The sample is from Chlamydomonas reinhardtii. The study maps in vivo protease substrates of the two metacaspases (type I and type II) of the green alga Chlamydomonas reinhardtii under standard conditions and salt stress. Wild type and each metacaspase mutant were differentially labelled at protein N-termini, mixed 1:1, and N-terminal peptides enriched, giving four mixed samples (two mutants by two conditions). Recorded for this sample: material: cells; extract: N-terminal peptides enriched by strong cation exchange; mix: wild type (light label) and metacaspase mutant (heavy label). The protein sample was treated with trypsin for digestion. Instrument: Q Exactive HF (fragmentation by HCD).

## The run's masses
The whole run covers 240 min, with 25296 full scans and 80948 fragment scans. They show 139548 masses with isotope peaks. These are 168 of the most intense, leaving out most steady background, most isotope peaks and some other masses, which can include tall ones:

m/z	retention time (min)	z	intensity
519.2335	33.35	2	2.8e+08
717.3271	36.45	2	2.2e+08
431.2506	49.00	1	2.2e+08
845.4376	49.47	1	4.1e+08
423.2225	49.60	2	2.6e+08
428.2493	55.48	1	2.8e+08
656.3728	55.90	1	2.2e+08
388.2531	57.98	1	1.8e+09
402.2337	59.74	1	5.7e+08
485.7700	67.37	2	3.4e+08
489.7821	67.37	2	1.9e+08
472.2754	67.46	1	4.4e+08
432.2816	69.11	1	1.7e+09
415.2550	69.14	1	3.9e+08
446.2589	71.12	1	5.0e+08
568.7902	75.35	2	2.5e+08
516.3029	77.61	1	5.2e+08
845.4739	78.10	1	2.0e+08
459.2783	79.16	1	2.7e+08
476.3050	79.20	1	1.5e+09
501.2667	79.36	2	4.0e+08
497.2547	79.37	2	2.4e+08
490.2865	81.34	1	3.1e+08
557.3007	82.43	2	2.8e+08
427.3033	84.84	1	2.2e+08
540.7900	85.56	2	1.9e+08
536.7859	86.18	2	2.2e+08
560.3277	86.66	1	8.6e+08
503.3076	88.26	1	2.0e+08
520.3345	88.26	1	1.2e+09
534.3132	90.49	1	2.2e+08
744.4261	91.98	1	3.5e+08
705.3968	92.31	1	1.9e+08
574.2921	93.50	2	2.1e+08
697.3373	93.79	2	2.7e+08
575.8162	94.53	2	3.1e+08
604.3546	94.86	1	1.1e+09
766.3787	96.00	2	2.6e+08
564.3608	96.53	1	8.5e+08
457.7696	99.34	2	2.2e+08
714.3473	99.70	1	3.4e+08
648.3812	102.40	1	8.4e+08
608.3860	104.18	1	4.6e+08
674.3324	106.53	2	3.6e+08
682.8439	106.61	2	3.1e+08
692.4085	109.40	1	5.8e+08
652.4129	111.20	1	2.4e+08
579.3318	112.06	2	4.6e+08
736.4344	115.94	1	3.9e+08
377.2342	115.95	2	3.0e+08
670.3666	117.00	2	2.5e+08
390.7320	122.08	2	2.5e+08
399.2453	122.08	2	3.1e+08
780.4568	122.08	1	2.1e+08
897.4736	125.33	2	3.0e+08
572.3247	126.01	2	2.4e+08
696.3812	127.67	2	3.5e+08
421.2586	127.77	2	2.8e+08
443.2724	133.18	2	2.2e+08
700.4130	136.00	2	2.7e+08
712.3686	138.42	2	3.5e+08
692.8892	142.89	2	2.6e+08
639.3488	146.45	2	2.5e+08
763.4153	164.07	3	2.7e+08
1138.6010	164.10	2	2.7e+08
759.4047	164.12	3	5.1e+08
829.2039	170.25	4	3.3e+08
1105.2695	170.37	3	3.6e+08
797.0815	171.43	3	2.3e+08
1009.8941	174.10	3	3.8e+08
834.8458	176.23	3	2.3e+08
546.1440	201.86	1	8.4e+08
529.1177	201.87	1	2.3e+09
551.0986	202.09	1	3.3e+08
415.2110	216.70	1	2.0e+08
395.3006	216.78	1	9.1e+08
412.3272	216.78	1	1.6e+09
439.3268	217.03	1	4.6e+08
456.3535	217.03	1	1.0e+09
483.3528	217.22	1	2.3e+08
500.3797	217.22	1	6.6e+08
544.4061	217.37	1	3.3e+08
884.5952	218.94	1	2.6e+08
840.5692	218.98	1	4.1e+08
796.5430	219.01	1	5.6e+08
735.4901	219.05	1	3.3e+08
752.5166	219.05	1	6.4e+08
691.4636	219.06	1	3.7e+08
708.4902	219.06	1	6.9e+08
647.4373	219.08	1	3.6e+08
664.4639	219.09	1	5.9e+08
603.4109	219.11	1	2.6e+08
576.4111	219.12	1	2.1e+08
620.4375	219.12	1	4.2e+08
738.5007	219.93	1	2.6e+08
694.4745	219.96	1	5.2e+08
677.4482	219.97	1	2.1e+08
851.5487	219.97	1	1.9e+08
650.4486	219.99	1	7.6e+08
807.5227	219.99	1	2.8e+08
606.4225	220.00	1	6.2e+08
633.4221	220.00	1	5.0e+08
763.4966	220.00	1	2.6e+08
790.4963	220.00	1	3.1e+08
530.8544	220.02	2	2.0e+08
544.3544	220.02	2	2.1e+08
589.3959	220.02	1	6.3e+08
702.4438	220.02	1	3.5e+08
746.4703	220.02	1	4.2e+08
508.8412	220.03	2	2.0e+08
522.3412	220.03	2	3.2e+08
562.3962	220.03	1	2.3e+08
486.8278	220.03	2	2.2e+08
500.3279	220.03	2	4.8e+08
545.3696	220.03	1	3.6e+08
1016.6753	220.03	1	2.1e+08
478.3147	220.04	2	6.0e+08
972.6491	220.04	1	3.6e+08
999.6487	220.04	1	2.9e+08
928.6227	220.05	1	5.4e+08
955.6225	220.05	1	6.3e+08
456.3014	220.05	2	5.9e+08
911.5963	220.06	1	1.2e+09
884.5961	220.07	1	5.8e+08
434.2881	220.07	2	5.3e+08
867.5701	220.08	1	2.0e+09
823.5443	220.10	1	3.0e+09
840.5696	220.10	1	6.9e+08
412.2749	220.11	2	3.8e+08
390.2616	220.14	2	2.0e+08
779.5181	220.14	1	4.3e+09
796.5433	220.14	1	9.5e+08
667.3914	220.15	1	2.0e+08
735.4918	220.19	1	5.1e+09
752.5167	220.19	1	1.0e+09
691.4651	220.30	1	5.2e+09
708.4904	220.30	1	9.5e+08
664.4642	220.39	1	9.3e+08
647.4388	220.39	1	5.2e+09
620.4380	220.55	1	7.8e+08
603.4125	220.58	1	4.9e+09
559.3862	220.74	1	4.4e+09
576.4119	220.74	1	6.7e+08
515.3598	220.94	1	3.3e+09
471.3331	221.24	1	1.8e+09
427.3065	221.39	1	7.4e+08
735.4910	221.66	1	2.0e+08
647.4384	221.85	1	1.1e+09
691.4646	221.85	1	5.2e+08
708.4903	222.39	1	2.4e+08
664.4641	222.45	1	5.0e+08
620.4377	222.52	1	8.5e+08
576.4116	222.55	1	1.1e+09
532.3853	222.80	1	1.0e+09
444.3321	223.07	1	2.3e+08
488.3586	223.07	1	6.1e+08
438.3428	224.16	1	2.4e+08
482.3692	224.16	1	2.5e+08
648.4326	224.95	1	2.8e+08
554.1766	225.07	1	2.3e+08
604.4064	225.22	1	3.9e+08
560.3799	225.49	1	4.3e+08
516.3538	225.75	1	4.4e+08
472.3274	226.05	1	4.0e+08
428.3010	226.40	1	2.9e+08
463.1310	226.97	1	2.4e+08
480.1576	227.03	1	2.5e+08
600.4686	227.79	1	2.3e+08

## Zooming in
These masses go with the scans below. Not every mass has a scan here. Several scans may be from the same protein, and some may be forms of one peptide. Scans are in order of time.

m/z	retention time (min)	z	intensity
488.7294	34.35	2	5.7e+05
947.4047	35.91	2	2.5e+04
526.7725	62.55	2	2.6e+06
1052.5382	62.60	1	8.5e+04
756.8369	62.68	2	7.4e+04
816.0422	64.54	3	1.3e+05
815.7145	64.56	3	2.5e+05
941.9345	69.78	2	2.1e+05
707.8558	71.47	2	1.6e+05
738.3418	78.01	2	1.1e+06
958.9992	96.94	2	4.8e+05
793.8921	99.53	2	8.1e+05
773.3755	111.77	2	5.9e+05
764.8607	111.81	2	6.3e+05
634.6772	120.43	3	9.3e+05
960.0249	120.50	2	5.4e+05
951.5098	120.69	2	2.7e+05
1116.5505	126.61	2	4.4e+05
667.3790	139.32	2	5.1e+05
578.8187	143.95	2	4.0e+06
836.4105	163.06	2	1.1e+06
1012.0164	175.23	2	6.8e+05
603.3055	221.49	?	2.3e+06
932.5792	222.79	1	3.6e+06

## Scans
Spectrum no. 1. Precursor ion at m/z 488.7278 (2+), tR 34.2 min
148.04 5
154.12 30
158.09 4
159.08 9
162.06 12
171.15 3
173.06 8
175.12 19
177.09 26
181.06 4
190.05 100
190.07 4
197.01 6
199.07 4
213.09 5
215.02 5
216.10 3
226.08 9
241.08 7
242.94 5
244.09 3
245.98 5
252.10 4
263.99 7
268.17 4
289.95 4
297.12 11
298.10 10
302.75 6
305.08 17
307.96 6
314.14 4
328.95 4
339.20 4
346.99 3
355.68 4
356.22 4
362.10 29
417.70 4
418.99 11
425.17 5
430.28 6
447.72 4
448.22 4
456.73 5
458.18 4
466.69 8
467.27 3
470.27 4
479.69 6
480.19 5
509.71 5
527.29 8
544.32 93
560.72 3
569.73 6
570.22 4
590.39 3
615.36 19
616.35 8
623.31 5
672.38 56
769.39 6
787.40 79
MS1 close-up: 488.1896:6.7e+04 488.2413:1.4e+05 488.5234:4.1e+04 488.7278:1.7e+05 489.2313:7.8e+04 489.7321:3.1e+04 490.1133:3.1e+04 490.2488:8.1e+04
Candidate sequences:
  [+42.0106]-M[+15.9949]DGAPGSKR | 98%
Ion assignments:
158.09: y1-NH3
162.06: a1
173.06: int. DG
175.12: y1
190.05: b1
241.08: b2-CH4SO
244.09: int. DGA
298.10: b3-CH4SO
305.08: b2
362.10: b3
527.29: y5-NH3
544.32: y5
615.36: y6
672.38: y7
769.39: y8-H2O
787.40: y8

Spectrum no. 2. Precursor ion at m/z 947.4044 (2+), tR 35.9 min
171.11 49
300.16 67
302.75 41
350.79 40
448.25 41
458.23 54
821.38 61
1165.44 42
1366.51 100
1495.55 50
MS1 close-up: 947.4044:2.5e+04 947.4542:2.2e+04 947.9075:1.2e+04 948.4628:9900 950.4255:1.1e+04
Candidate sequences:
  VAEVEGGSDGGDSGGGDSSVR | 60%
Ion assignments:
171.11: b2
300.16: b3
448.25: y4
821.38: y9

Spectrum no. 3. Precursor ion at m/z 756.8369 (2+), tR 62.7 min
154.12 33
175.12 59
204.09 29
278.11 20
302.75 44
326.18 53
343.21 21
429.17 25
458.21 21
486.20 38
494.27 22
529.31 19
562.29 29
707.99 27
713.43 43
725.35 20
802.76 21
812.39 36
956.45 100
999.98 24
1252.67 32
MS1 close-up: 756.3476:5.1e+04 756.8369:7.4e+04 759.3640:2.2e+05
Candidate sequences:
  [-17.0265]-QPYGGAGSSYGGTTAR | 90%
Ion assignments:
175.12: y1
278.11: int. YGG
429.17: b4
458.21: a5
486.20: b5
562.29: y6
725.35: y7
812.39: y8
956.45: y10

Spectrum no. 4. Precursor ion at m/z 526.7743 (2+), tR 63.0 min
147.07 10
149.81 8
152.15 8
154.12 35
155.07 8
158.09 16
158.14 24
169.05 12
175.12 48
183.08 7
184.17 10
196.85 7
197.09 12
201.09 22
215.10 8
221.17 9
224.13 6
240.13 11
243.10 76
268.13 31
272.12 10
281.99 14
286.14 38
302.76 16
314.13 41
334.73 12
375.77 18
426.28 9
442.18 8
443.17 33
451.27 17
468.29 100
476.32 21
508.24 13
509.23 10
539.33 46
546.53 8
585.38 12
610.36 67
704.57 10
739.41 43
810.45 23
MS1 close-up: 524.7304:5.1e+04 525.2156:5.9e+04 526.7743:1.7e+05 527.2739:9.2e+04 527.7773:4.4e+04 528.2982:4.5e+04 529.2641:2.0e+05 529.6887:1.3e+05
Candidate sequences:
  [+42.0106]-AEAEAAPPVR | 99%
Ion assignments:
158.09: y1-NH3
175.12: y1
183.08: int. EA-H2O
201.09: int. EA
215.10: a2
240.13: int. AAP
243.10: b2
272.12: int. AEA
286.14: a3
314.13: b3
443.17: b4
451.27: y4-NH3
468.29: y4
539.33: y5
610.36: y6
739.41: y7
810.45: y8

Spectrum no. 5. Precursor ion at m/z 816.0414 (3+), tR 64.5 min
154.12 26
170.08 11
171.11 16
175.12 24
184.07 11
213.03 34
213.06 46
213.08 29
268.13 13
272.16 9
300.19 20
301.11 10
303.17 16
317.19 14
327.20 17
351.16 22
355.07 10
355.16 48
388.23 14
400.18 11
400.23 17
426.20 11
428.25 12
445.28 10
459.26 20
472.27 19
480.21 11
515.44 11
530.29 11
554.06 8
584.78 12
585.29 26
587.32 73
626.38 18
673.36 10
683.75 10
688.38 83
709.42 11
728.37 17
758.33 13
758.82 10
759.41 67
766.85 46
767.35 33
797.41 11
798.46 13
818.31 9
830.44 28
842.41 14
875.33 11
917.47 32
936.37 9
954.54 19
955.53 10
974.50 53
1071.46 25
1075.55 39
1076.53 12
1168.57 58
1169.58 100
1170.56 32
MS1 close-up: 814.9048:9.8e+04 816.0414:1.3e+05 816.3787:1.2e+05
Candidate sequences:
  AVTGSGDDDGPVN[+0.9840]GQTGSAATGAAAAAR | 70%
  AVTGSGDDDGPVNGQTGSAATGAAAAAR with an M+1 precursor | 15%
Ion assignments, taking the likeliest candidate:
171.11: b2
175.12: y1
272.16: b3
301.11: int. N[+0.9840]GQ
317.19: y3
388.23: y4
400.18: int. VN[+0.9840]GQ
459.26: y5
587.32: y7
688.38: y8
759.41: y9
818.31: b9
830.44: y10
875.33: b10
917.47: y11
974.50: y12
1071.46: b12
1075.55: y13

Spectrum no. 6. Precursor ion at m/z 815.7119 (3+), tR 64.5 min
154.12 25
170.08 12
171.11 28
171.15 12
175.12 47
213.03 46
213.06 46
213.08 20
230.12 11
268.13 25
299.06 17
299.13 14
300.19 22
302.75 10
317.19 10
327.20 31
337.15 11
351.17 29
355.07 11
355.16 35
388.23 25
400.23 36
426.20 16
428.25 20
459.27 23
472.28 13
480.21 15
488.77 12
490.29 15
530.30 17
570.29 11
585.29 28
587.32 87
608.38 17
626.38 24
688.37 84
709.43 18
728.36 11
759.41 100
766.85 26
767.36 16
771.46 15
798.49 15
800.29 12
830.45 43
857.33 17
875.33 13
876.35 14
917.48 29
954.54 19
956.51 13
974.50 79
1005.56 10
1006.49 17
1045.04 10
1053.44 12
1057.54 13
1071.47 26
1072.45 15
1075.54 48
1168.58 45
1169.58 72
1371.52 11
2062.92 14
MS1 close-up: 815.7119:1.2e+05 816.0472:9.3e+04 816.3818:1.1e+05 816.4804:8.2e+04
Candidate sequences:
  AVTGSGDDDGPVNGQTGSAATGAAAAAR | 99%
Ion assignments:
171.11: b2
175.12: y1
317.19: y3
388.23: y4
459.27: y5
530.30: y6
587.32: y7
688.37: y8
728.36: y17-H2O^2+
759.41: y9
830.45: y10
857.33: b10-H2O
875.33: b10
876.35: b10 13C
917.48: y11
974.50: y12
1053.44: b12-H2O
1057.54: y13-H2O
1071.47: b12
1075.54: y13

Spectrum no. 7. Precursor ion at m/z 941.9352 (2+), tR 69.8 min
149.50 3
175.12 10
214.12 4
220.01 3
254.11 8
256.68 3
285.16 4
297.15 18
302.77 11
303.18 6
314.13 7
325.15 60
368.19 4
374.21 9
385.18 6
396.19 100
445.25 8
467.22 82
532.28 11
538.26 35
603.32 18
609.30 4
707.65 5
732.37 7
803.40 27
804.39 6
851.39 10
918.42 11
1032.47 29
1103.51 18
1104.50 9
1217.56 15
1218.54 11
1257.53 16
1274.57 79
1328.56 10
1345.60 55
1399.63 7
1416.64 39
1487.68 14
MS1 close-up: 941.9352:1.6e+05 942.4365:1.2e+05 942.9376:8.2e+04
Candidate sequences:
  [-17.0265]-QAAAAAAAGNANDAEASAAGAR | 99%
Ion assignments:
175.12: y1
214.12: int. AAA
254.11: b3
285.16: int. AAAA
297.15: a4
303.18: y3
325.15: b4
368.19: a5
374.21: y4
396.19: b5
445.25: y5
467.22: b6
532.28: y6
538.26: b7
603.32: y7
609.30: b8
732.37: y8
803.40: y9
851.39: b11
918.42: y10
1032.47: y11
1103.51: y12
1217.56: y13
1257.53: y14-NH3
1274.57: y14
1345.60: y15
1399.63: y16-NH3
1416.64: y16
1487.68: y17

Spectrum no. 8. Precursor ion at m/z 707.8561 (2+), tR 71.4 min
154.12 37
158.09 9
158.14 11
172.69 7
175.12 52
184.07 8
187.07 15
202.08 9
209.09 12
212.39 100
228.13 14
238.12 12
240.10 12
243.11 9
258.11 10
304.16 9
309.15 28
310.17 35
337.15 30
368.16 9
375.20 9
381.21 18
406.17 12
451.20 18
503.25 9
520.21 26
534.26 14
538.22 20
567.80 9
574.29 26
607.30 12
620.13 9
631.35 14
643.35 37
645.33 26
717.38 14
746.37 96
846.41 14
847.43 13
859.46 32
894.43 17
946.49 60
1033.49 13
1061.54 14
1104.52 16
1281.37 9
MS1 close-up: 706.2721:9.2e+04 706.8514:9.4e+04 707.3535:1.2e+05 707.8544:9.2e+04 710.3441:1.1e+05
Candidate sequences:
  QPGANSITAAQAER with an M+1 precursor | 90%
Ion assignments:
158.09: y1-NH3
175.12: y1
184.07: int. NS-H2O
202.08: int. NS
209.09: b2-NH3
243.11: int. GAN
304.16: y2
337.15: b4-NH3
375.20: y3
451.20: b5-NH3
503.25: y4
538.22: b6-NH3
574.29: y5
645.33: y6
746.37: y7
859.46: y8
894.43: b10-NH3
946.49: y9

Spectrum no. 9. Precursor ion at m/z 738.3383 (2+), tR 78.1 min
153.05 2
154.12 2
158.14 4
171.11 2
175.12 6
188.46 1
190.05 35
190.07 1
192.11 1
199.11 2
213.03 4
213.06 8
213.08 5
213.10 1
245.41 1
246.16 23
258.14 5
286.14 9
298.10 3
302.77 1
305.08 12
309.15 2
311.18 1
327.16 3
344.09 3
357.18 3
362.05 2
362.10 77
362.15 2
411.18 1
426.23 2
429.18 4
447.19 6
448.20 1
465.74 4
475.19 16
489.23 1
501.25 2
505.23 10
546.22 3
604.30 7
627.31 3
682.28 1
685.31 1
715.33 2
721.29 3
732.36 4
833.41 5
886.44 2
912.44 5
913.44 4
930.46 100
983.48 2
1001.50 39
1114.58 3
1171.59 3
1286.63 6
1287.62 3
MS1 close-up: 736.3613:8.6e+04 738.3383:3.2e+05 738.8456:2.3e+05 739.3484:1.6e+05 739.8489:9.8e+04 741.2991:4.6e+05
Candidate sequences:
  [+42.0106]-M[+15.9949]DGLAPTQVGSDAR | 99%
Ion assignments:
171.11: int. GL
175.12: y1
190.05: b1
199.11: int. PT
246.16: y2
286.14: int. DGL
298.10: b3-CH4SO
305.08: b2
309.15: int. PTQ-H2O
327.16: int. PTQ
344.09: b3-H2O
357.18: int. DGLA
362.10: b3
426.23: int. PTQV
447.19: a4
465.74: y9^2+
475.19: b4
501.25: y10^2+
505.23: y5
546.22: b5
604.30: y6
715.33: y7-NH3
732.36: y7
833.41: y8
912.44: y9-H2O
913.44: y9-NH3
930.46: y9
983.48: y10-H2O
1001.50: y10
1114.58: y11
1171.59: y12
1286.63: y13

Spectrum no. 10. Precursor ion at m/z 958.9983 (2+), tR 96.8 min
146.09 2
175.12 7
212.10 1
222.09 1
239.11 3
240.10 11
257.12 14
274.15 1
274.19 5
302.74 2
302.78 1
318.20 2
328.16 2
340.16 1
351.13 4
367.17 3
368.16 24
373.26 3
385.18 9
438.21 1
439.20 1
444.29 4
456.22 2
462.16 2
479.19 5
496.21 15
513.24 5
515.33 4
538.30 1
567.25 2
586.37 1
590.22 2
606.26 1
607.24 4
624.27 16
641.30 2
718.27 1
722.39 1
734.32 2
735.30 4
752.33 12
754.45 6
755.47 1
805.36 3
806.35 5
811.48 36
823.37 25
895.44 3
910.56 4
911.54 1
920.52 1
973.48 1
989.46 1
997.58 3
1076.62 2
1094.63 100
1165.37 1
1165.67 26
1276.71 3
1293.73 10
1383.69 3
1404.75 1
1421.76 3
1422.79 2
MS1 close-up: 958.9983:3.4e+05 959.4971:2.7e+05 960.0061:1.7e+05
Candidate sequences:
  [-17.0265]-QQQQQQAPSVGPAAAAVVR | 99%
Ion assignments:
175.12: y1
212.10: a2
222.09: b2-H2O
240.10: b2
257.12: int. QQ
274.19: y2
328.16: int. QQA
340.16: a3
351.13: b3-NH3
368.16: b3
373.26: y3
385.18: int. QQQ
444.29: y4
456.22: int. QQQA
479.19: b4-NH3
496.21: b4
513.24: int. QQQQ
515.33: y5
586.37: y6
606.26: b5-H2O
607.24: b5-NH3
624.27: b5
734.32: b6-H2O
735.30: b6-NH3
752.33: b6
754.45: y8
805.36: b7-H2O
806.35: b7-NH3
811.48: y9
823.37: b7
997.58: y11
1076.62: y12-H2O
1094.63: y12
1165.67: y13
1293.73: y14
1404.75: y15-NH3

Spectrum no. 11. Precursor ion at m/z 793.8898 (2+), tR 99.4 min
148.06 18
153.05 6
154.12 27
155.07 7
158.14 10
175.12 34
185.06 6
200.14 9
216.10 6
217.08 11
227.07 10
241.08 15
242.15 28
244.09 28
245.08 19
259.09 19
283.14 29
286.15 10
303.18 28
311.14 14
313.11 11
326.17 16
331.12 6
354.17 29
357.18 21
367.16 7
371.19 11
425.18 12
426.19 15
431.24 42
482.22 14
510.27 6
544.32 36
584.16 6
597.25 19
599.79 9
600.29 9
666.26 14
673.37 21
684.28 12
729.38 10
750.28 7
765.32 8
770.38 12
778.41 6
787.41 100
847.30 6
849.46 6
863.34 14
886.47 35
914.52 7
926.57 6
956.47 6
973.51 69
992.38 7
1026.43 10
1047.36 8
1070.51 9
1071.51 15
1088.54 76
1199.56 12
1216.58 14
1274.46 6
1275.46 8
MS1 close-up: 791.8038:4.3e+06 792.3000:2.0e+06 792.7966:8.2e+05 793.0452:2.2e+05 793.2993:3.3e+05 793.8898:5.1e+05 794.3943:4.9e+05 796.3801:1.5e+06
Candidate sequences:
  QEIQDSVNELQQR | 99%
Ion assignments:
175.12: y1
216.10: int. QD-CO
241.08: b2-NH3
242.15: int. IQ
244.09: int. QD
286.15: y2-NH3
303.18: y2
313.11: int. QDS-H2O
331.12: int. QDS
354.17: b3-NH3
357.18: int. IQD
371.19: b3
431.24: y3
482.22: b4-NH3
544.32: y4
597.25: b5-NH3
599.79: y10-H2O^2+
600.29: y10-NH3^2+
673.37: y5
684.28: b6-NH3
770.38: y6-NH3
787.41: y6
886.47: y7
973.51: y8
1026.43: b9-NH3
1071.51: y9-NH3
1088.54: y9
1199.56: y10-NH3
1216.58: y10

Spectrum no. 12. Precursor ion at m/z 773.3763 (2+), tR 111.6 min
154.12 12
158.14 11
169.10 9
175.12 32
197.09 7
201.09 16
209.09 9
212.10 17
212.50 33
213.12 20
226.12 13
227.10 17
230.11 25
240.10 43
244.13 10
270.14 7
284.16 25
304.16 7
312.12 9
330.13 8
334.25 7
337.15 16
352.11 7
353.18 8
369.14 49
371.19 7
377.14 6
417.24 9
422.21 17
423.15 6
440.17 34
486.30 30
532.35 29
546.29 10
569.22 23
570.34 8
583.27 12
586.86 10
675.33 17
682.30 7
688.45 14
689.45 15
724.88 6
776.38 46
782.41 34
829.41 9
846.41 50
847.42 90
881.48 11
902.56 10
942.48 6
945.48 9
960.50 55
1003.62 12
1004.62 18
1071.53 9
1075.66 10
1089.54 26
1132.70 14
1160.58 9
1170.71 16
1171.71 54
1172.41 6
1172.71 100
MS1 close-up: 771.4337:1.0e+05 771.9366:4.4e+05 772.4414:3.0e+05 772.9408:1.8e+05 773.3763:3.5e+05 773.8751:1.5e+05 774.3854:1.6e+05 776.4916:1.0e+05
Candidate sequences:
  QQEAELATEELER | 99%
Ion assignments:
175.12: y1
240.10: b2-NH3
304.16: y2
330.13: int. EAE
369.14: b3-NH3
417.24: y3
440.17: b4-NH3
546.29: y4
569.22: b5-NH3
675.33: y5
682.30: b6-NH3
776.38: y6
829.41: y7-H2O
847.42: y7
942.48: y8-H2O
960.50: y8
1071.53: y9-H2O
1089.54: y9
1160.58: y10

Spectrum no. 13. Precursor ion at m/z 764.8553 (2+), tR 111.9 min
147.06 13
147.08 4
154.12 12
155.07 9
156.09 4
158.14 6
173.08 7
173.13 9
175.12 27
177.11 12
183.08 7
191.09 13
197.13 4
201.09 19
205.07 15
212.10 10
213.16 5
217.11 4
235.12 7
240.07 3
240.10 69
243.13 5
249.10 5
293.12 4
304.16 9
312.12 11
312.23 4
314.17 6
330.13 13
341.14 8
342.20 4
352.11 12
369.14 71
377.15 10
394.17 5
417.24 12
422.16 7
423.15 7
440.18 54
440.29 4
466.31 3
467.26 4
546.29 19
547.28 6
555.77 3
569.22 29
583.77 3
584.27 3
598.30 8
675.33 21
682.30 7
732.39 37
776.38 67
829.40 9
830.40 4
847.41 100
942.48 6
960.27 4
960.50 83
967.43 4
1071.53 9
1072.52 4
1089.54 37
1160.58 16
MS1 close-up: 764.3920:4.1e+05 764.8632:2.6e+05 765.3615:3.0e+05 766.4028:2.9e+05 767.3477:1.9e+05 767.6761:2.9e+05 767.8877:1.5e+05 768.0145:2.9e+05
Relative to scan 12, this peptide measures about 17.04 Da lighter. Recurring here: scan 12's y3, y4, y5, y6, y7, y8, y9 and y10.
Candidate sequences:
  [-17.0265]-QQEAELATEELER | 99%
Ion assignments:
175.12: y1
183.08: int. EA-H2O
201.09: int. EA
212.10: a2
240.10: b2
243.13: int. EL
304.16: y2
312.12: int. EAE-H2O
314.17: int. AEL
330.13: int. EAE
341.14: a3
352.11: b3-NH3
369.14: b3
417.24: y3
423.15: b4-NH3
440.18: b4
546.29: y4
569.22: b5
675.33: y5
682.30: b6
776.38: y6
829.40: y7-H2O
830.40: y7-NH3
847.41: y7
942.48: y8-H2O
960.50: y8
1071.53: y9-H2O
1072.52: y9-NH3
1089.54: y9
1160.58: y10

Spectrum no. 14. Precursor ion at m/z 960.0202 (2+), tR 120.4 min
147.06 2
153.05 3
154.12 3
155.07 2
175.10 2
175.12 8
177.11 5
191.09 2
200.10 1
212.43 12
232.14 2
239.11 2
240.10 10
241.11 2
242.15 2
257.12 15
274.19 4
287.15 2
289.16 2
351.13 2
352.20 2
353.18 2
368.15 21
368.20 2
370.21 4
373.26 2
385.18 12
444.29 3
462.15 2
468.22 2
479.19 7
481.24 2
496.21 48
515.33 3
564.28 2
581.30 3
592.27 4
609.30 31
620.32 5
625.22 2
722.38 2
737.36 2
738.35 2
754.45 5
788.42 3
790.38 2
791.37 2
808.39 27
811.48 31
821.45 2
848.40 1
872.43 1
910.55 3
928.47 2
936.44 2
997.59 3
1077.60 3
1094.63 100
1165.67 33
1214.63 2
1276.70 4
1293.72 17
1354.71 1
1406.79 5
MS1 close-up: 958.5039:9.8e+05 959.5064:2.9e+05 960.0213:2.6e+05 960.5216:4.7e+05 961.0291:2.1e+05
Candidate sequences:
  QQQQLQAPSVGPAAAAVVR | 99%
Ion assignments:
175.12: y1
200.10: int. QA
239.11: b2-H2O
240.10: b2-NH3
242.15: int. QL
257.12: b2
274.19: y2
368.15: b3-NH3
370.21: int. QQL
373.26: y3
385.18: b3
444.29: y4
496.21: b4-NH3
515.33: y5
609.30: b5-NH3
737.36: b6-NH3
754.45: y8
808.39: b7-NH3
811.48: y9
910.55: y10
997.59: y11
1077.60: y12-NH3
1094.63: y12
1165.67: y13
1276.70: y14-NH3
1293.72: y14
1406.79: y15

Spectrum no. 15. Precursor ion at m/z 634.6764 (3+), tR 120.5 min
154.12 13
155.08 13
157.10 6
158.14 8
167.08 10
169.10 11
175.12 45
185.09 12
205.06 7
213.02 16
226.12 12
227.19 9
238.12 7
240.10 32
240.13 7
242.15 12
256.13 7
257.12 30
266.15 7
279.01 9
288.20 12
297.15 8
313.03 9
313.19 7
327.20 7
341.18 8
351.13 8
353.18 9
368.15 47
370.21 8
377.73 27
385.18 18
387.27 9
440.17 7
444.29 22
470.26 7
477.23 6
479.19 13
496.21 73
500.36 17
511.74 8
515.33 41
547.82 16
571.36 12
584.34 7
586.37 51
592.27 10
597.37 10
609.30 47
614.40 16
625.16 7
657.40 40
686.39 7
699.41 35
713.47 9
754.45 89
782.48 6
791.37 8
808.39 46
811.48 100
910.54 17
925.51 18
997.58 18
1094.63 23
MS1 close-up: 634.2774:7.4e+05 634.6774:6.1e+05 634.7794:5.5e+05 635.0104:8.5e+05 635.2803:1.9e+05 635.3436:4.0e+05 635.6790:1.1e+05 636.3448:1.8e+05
Compared with scan 14, this peptide measures about 17.02 Da lighter. Recurring here: scan 14's y1, y4, y5, y8, y9, y10, y11 and y12. Moved by the same mass: scan 14's b2 to 240.10, b3 to 368.15.
Candidate sequences:
  [-17.0265]-QQQQLQAPSVGPAAAAVVR | 99%
Ion assignments:
155.08: int. GP
157.10: int. VG
167.08: int. PS-H2O
169.10: int. AP
175.12: y1
185.09: int. PS
226.12: int. GPA
238.12: int. APS-H2O
240.10: b2
240.13: int. PAA
242.15: int. QL
256.13: int. APS
257.12: int. QQ
297.15: int. QAP
313.19: int. LQA
341.18: int. PSVG
351.13: b3-NH3
368.15: b3
370.21: int. QQL
377.73: y8^2+
385.18: int. QQQ
444.29: y4
479.19: b4-NH3
496.21: b4
515.33: y5
547.82: y12^2+
586.37: y6
592.27: b5-NH3
609.30: b5
657.40: y7
754.45: y8
791.37: b7-NH3
808.39: b7
811.48: y9
910.54: y10
997.58: y11
1094.63: y12

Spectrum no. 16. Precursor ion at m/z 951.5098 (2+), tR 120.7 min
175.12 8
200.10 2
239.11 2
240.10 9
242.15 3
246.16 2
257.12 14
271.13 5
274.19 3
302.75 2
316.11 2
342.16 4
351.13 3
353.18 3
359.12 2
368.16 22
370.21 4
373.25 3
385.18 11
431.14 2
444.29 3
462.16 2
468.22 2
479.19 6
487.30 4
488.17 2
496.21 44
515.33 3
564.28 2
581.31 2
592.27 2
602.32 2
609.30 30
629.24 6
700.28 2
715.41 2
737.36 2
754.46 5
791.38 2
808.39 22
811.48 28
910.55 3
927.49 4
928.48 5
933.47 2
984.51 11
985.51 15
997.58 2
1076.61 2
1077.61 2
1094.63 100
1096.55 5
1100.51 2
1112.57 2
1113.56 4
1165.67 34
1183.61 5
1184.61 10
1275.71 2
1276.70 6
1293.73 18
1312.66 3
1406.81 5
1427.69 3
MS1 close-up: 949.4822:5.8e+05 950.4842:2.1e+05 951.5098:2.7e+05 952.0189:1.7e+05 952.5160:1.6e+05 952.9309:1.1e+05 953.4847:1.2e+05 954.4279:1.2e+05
The same neutral mass as scan 15, in a different charge state and at about the same time. The peaks in common include that scan's y1, y4, y5, y8, y9, y10, y11 and y12.
Candidate sequences:
  [-17.0265]-QQQQLQAPSVGPAAAAVVR | 99%
Ion assignments:
175.12: y1
200.10: int. QA
240.10: b2
242.15: int. QL
257.12: int. QQ
274.19: y2
351.13: b3-NH3
368.16: b3
370.21: int. QQL
373.25: y3
385.18: int. QQQ
444.29: y4
468.22: a4
479.19: b4-NH3
496.21: b4
515.33: y5
581.31: a5
592.27: b5-NH3
609.30: b5
737.36: b6
754.46: y8
808.39: b7
811.48: y9
910.55: y10
997.58: y11
1076.61: y12-H2O
1077.61: y12-NH3
1094.63: y12
1165.67: y13
1275.71: y14-H2O
1276.70: y14-NH3
1293.73: y14
1406.81: y15

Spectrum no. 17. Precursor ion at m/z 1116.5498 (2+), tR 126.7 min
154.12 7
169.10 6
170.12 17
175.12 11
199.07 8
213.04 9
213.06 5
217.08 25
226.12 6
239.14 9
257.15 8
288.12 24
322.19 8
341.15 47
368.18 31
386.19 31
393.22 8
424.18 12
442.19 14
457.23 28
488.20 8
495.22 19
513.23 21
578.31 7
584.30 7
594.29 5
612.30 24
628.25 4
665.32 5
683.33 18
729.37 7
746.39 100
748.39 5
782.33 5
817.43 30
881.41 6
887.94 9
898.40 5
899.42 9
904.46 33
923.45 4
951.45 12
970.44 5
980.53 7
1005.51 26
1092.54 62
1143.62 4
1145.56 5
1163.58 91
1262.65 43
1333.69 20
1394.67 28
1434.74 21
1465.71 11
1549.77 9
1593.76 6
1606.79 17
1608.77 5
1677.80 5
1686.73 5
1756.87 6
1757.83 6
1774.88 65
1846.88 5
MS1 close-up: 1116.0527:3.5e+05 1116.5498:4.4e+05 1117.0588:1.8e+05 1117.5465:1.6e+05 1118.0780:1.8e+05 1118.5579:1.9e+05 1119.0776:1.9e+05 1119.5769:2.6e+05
Candidate sequences:
  AVSEAPAGDTAVASTSAPAGQAFR | 99%
Ion assignments:
169.10: int. AP
175.12: y1
199.07: int. SE-H2O
217.08: int. SE
226.12: int. PAG
288.12: int. SEA
322.19: y2
341.15: int. PAGD
393.22: y3
442.19: int. PAGDT
513.23: int. PAGDTA
578.31: y5
665.32: b8-H2O
683.33: b8
729.37: y7-NH3
746.39: y7
817.43: y8
881.41: b10-H2O
887.94: y19^2+
899.42: b10
904.46: y9
923.45: y20^2+
970.44: b11
1005.51: y10
1092.54: y11
1145.56: y12-H2O
1163.58: y12
1262.65: y13
1333.69: y14
1434.74: y15
1549.77: y16
1606.79: y17
1677.80: y18
1756.87: y19-H2O
1757.83: y19-NH3
1774.88: y19

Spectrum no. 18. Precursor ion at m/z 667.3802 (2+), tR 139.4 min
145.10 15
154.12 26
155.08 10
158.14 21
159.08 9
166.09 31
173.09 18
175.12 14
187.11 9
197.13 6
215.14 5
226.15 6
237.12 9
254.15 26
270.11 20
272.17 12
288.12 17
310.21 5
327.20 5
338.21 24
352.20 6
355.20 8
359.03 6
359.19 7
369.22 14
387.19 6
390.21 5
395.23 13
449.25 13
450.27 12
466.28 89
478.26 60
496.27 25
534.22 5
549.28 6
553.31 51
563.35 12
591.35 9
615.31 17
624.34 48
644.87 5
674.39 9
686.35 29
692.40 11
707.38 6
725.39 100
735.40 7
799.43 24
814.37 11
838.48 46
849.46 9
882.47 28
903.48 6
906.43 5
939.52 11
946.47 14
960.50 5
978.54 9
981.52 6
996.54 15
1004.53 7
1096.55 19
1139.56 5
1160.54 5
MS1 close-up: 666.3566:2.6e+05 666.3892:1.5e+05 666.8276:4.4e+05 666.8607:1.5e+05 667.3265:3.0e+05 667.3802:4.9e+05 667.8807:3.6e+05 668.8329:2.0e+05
Candidate sequences:
  [-17.0265]-QLLGTLTASPPPR | 99%
Ion assignments:
145.10: int. TA-CO
155.08: int. TA-H2O
159.08: int. GT
173.09: int. TA
175.12: y1
197.13: a2
215.14: int. TL
310.21: a3
338.21: b3
352.20: y3-NH3
369.22: y3
395.23: b4
449.25: y4-NH3
466.28: y4
478.26: b5-H2O
496.27: b5
553.31: y5
591.35: b6-H2O
624.34: y6
692.40: b7-H2O
707.38: y7-H2O
725.39: y7
838.48: y8
939.52: y9
978.54: y10-H2O
996.54: y10

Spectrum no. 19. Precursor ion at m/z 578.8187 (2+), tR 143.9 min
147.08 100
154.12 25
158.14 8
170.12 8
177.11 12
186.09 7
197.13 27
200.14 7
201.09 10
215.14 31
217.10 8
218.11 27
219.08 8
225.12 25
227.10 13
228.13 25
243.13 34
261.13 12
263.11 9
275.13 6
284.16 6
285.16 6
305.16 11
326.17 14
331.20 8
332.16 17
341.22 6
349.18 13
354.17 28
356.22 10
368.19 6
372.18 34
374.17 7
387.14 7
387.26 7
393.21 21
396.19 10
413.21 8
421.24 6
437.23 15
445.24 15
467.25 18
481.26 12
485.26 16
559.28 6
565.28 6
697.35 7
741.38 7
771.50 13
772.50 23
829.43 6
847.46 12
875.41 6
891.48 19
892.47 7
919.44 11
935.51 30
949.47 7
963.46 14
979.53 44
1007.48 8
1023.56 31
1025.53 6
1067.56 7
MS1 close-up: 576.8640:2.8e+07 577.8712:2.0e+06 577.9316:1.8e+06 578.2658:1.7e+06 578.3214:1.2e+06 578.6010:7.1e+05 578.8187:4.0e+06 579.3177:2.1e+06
Candidate sequences:
  ELELINLGGAQ | 99%
Ion assignments:
147.08: y1
186.09: int. GGA
201.09: y2-NH3
215.14: a2
218.11: y2
225.12: b2-H2O
228.13: int. LGG
243.13: b2
275.13: y3
285.16: int. NLG
332.16: y4
341.22: int. LIN
354.17: b3-H2O
356.22: int. LEL
372.18: b3
445.24: y5
467.25: b4-H2O
485.26: b4
559.28: y6

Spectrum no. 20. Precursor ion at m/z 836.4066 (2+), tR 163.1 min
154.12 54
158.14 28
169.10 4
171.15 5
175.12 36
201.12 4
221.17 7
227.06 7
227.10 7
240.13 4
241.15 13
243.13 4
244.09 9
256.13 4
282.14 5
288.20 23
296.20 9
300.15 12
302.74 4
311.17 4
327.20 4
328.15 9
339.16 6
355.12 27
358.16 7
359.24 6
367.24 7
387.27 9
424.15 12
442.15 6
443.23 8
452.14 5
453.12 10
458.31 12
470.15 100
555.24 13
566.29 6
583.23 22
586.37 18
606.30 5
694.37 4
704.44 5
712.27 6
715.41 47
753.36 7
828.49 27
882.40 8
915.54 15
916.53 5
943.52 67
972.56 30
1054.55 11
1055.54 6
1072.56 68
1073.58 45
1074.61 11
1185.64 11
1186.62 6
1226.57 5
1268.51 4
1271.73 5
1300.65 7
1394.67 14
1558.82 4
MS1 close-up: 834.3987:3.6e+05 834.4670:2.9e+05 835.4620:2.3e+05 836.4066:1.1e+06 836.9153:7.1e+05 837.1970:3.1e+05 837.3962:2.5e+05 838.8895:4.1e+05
Candidate sequences:
  QDQDLEDIEQAVIR | 99%
Ion assignments:
175.12: y1
227.06: b2-NH3
243.13: int. LE
244.09: b2
288.20: y2
355.12: b3-NH3
358.16: int. DLE
387.27: y3
470.15: b4-NH3
583.23: b5-NH3
586.37: y5
712.27: b6-NH3
715.41: y6
828.49: y7
943.52: y8
1054.55: y9-H2O
1055.54: y9-NH3
1072.56: y9
1185.64: y10

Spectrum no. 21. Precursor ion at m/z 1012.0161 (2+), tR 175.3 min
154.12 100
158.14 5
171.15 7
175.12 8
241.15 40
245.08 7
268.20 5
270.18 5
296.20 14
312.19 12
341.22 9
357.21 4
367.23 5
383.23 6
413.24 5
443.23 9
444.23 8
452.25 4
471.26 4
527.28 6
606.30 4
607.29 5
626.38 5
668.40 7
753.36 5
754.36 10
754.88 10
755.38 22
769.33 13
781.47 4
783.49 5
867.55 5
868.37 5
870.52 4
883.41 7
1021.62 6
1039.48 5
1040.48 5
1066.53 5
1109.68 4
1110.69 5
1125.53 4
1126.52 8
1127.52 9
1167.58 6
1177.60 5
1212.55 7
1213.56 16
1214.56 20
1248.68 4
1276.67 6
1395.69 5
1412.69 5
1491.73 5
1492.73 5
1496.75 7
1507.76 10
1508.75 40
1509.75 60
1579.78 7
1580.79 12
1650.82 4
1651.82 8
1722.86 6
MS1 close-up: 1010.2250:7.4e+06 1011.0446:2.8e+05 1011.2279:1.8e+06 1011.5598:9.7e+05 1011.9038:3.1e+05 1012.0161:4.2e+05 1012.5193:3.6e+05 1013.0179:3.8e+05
Candidate sequences:
  TAAKAAAPKSSGVEFYGPN[+0.9840]R | 80%
  TAAKAAPAKSSGVEFYGPN[+0.9840]R | 10%
Ion assignments, taking the likeliest candidate:
175.12: y1
444.23: y4
607.29: y5
754.36: y6
755.38: y14^2+
883.41: y7
1039.48: y9
1040.48: y9 13C
1126.52: y10
1127.52: y10 13C
1213.56: y11
1214.56: y11 13C
1491.73: y14-H2O
1492.73: y14-NH3
1509.75: y14
1579.78: b16
1580.79: y15
1651.82: y16

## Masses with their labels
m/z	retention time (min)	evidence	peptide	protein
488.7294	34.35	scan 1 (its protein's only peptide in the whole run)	[+42.0106]-M[+15.9949]DGAPGSKR	AB hydrolase-1 domain-containing protein (A0A2K3DYK2) (rests on one peptide)
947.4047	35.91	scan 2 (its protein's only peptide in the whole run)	VAEVEGGSDGGDSGGGDSSVR (uncertain)	Isopentenyl phosphate kinase (A8HTR6), if the peptide is right (rests on one peptide)
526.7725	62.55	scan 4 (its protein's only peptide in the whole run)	[+42.0106]-AEAEAAPPVR	SUI1 domain-containing protein (A0A2K3DLH8) (rests on one peptide)
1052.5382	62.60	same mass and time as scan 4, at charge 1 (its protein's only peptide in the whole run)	[+42.0106]-AEAEAAPPVR	SUI1 domain-containing protein (A0A2K3DLH8) (rests on one peptide)
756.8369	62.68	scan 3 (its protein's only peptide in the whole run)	[-17.0265]-QPYGGAGSSYGGTTAR	Peptidase M14 domain-containing protein (A0A2K3D7H7) (rests on one peptide)
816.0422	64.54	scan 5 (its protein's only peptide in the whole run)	AVTGSGDDDGPVN[+0.9840]GQTGSAATGAAAAAR (uncertain)	Protein FAM91A1 (A0A2K3DBM9) (rests on one peptide)
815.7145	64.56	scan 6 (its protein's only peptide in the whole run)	AVTGSGDDDGPVNGQTGSAATGAAAAAR	Protein FAM91A1 (A0A2K3DBM9) (rests on one peptide)
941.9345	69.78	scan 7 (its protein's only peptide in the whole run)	[-17.0265]-QAAAAAAAGNANDAEASAAGAR	Uncharacterized protein (A0A2K3D4Y1) (rests on one peptide)
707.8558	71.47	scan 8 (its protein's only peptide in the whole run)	QPGANSITAAQAER with an M+1 precursor	histidine kinase (A0A2K3CZT1) (rests on one peptide)
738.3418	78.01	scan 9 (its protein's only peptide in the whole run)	[+42.0106]-M[+15.9949]DGLAPTQVGSDAR	Uncharacterized protein (A0A2K3CUP5) (rests on one peptide)
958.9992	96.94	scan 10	[-17.0265]-QQQQQQAPSVGPAAAAVVR	Protein kinase domain-containing protein (A0A2K3E5X3)
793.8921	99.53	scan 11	QEIQDSVNELQQR	Syntaxin 6 (Q8S4W5)
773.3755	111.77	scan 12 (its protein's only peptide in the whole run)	QQEAELATEELER	CASP C-terminal domain-containing protein (A0A2K3DUF8) (rests on one peptide)
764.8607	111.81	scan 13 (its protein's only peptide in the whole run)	[-17.0265]-QQEAELATEELER	CASP C-terminal domain-containing protein (A0A2K3DUF8) (rests on one peptide)
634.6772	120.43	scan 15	[-17.0265]-QQQQLQAPSVGPAAAAVVR	a variant or close relative of Protein kinase domain-containing protein (A0A2K3E5X3)
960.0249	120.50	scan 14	QQQQLQAPSVGPAAAAVVR	a variant or close relative of Protein kinase domain-containing protein (A0A2K3E5X3)
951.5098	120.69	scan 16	[-17.0265]-QQQQLQAPSVGPAAAAVVR	a variant or close relative of Protein kinase domain-containing protein (A0A2K3E5X3)
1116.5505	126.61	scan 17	AVSEAPAGDTAVASTSAPAGQAFR	Uncharacterized protein (A0A2K3E312)
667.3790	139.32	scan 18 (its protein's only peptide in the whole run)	[-17.0265]-QLLGTLTASPPPR	Carbohydrate kinase PfkB domain-containing protein (A0A2K3DDR4) (rests on one peptide)
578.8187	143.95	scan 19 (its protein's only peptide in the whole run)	ELELINLGGAQ	Lipoyl-binding domain-containing protein (A0A2K3DY19) (rests on one peptide)
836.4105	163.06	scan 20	QDQDLEDIEQAVIR	Syntaxin 6 (Q8S4W5)
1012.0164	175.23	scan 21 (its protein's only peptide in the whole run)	TAAKAAAPKSSGVEFYGPN[+0.9840]R (uncertain)	cabII-1, if the peptide is right (rests on one peptide)
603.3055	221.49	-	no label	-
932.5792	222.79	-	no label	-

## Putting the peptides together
- Scans 10, 14, 15 and 16: 2 peptides of Protein kinase domain-containing protein (CHLRE_01g017750v5, A0A2K3E5X3) or of its close relatives.
- Scans 11 and 20: 2 peptides of Syntaxin 6 (CHLRE_06g290100v5, Q8S4W5). These scans cover residues 12-24 and 140-153 of its 225 residues.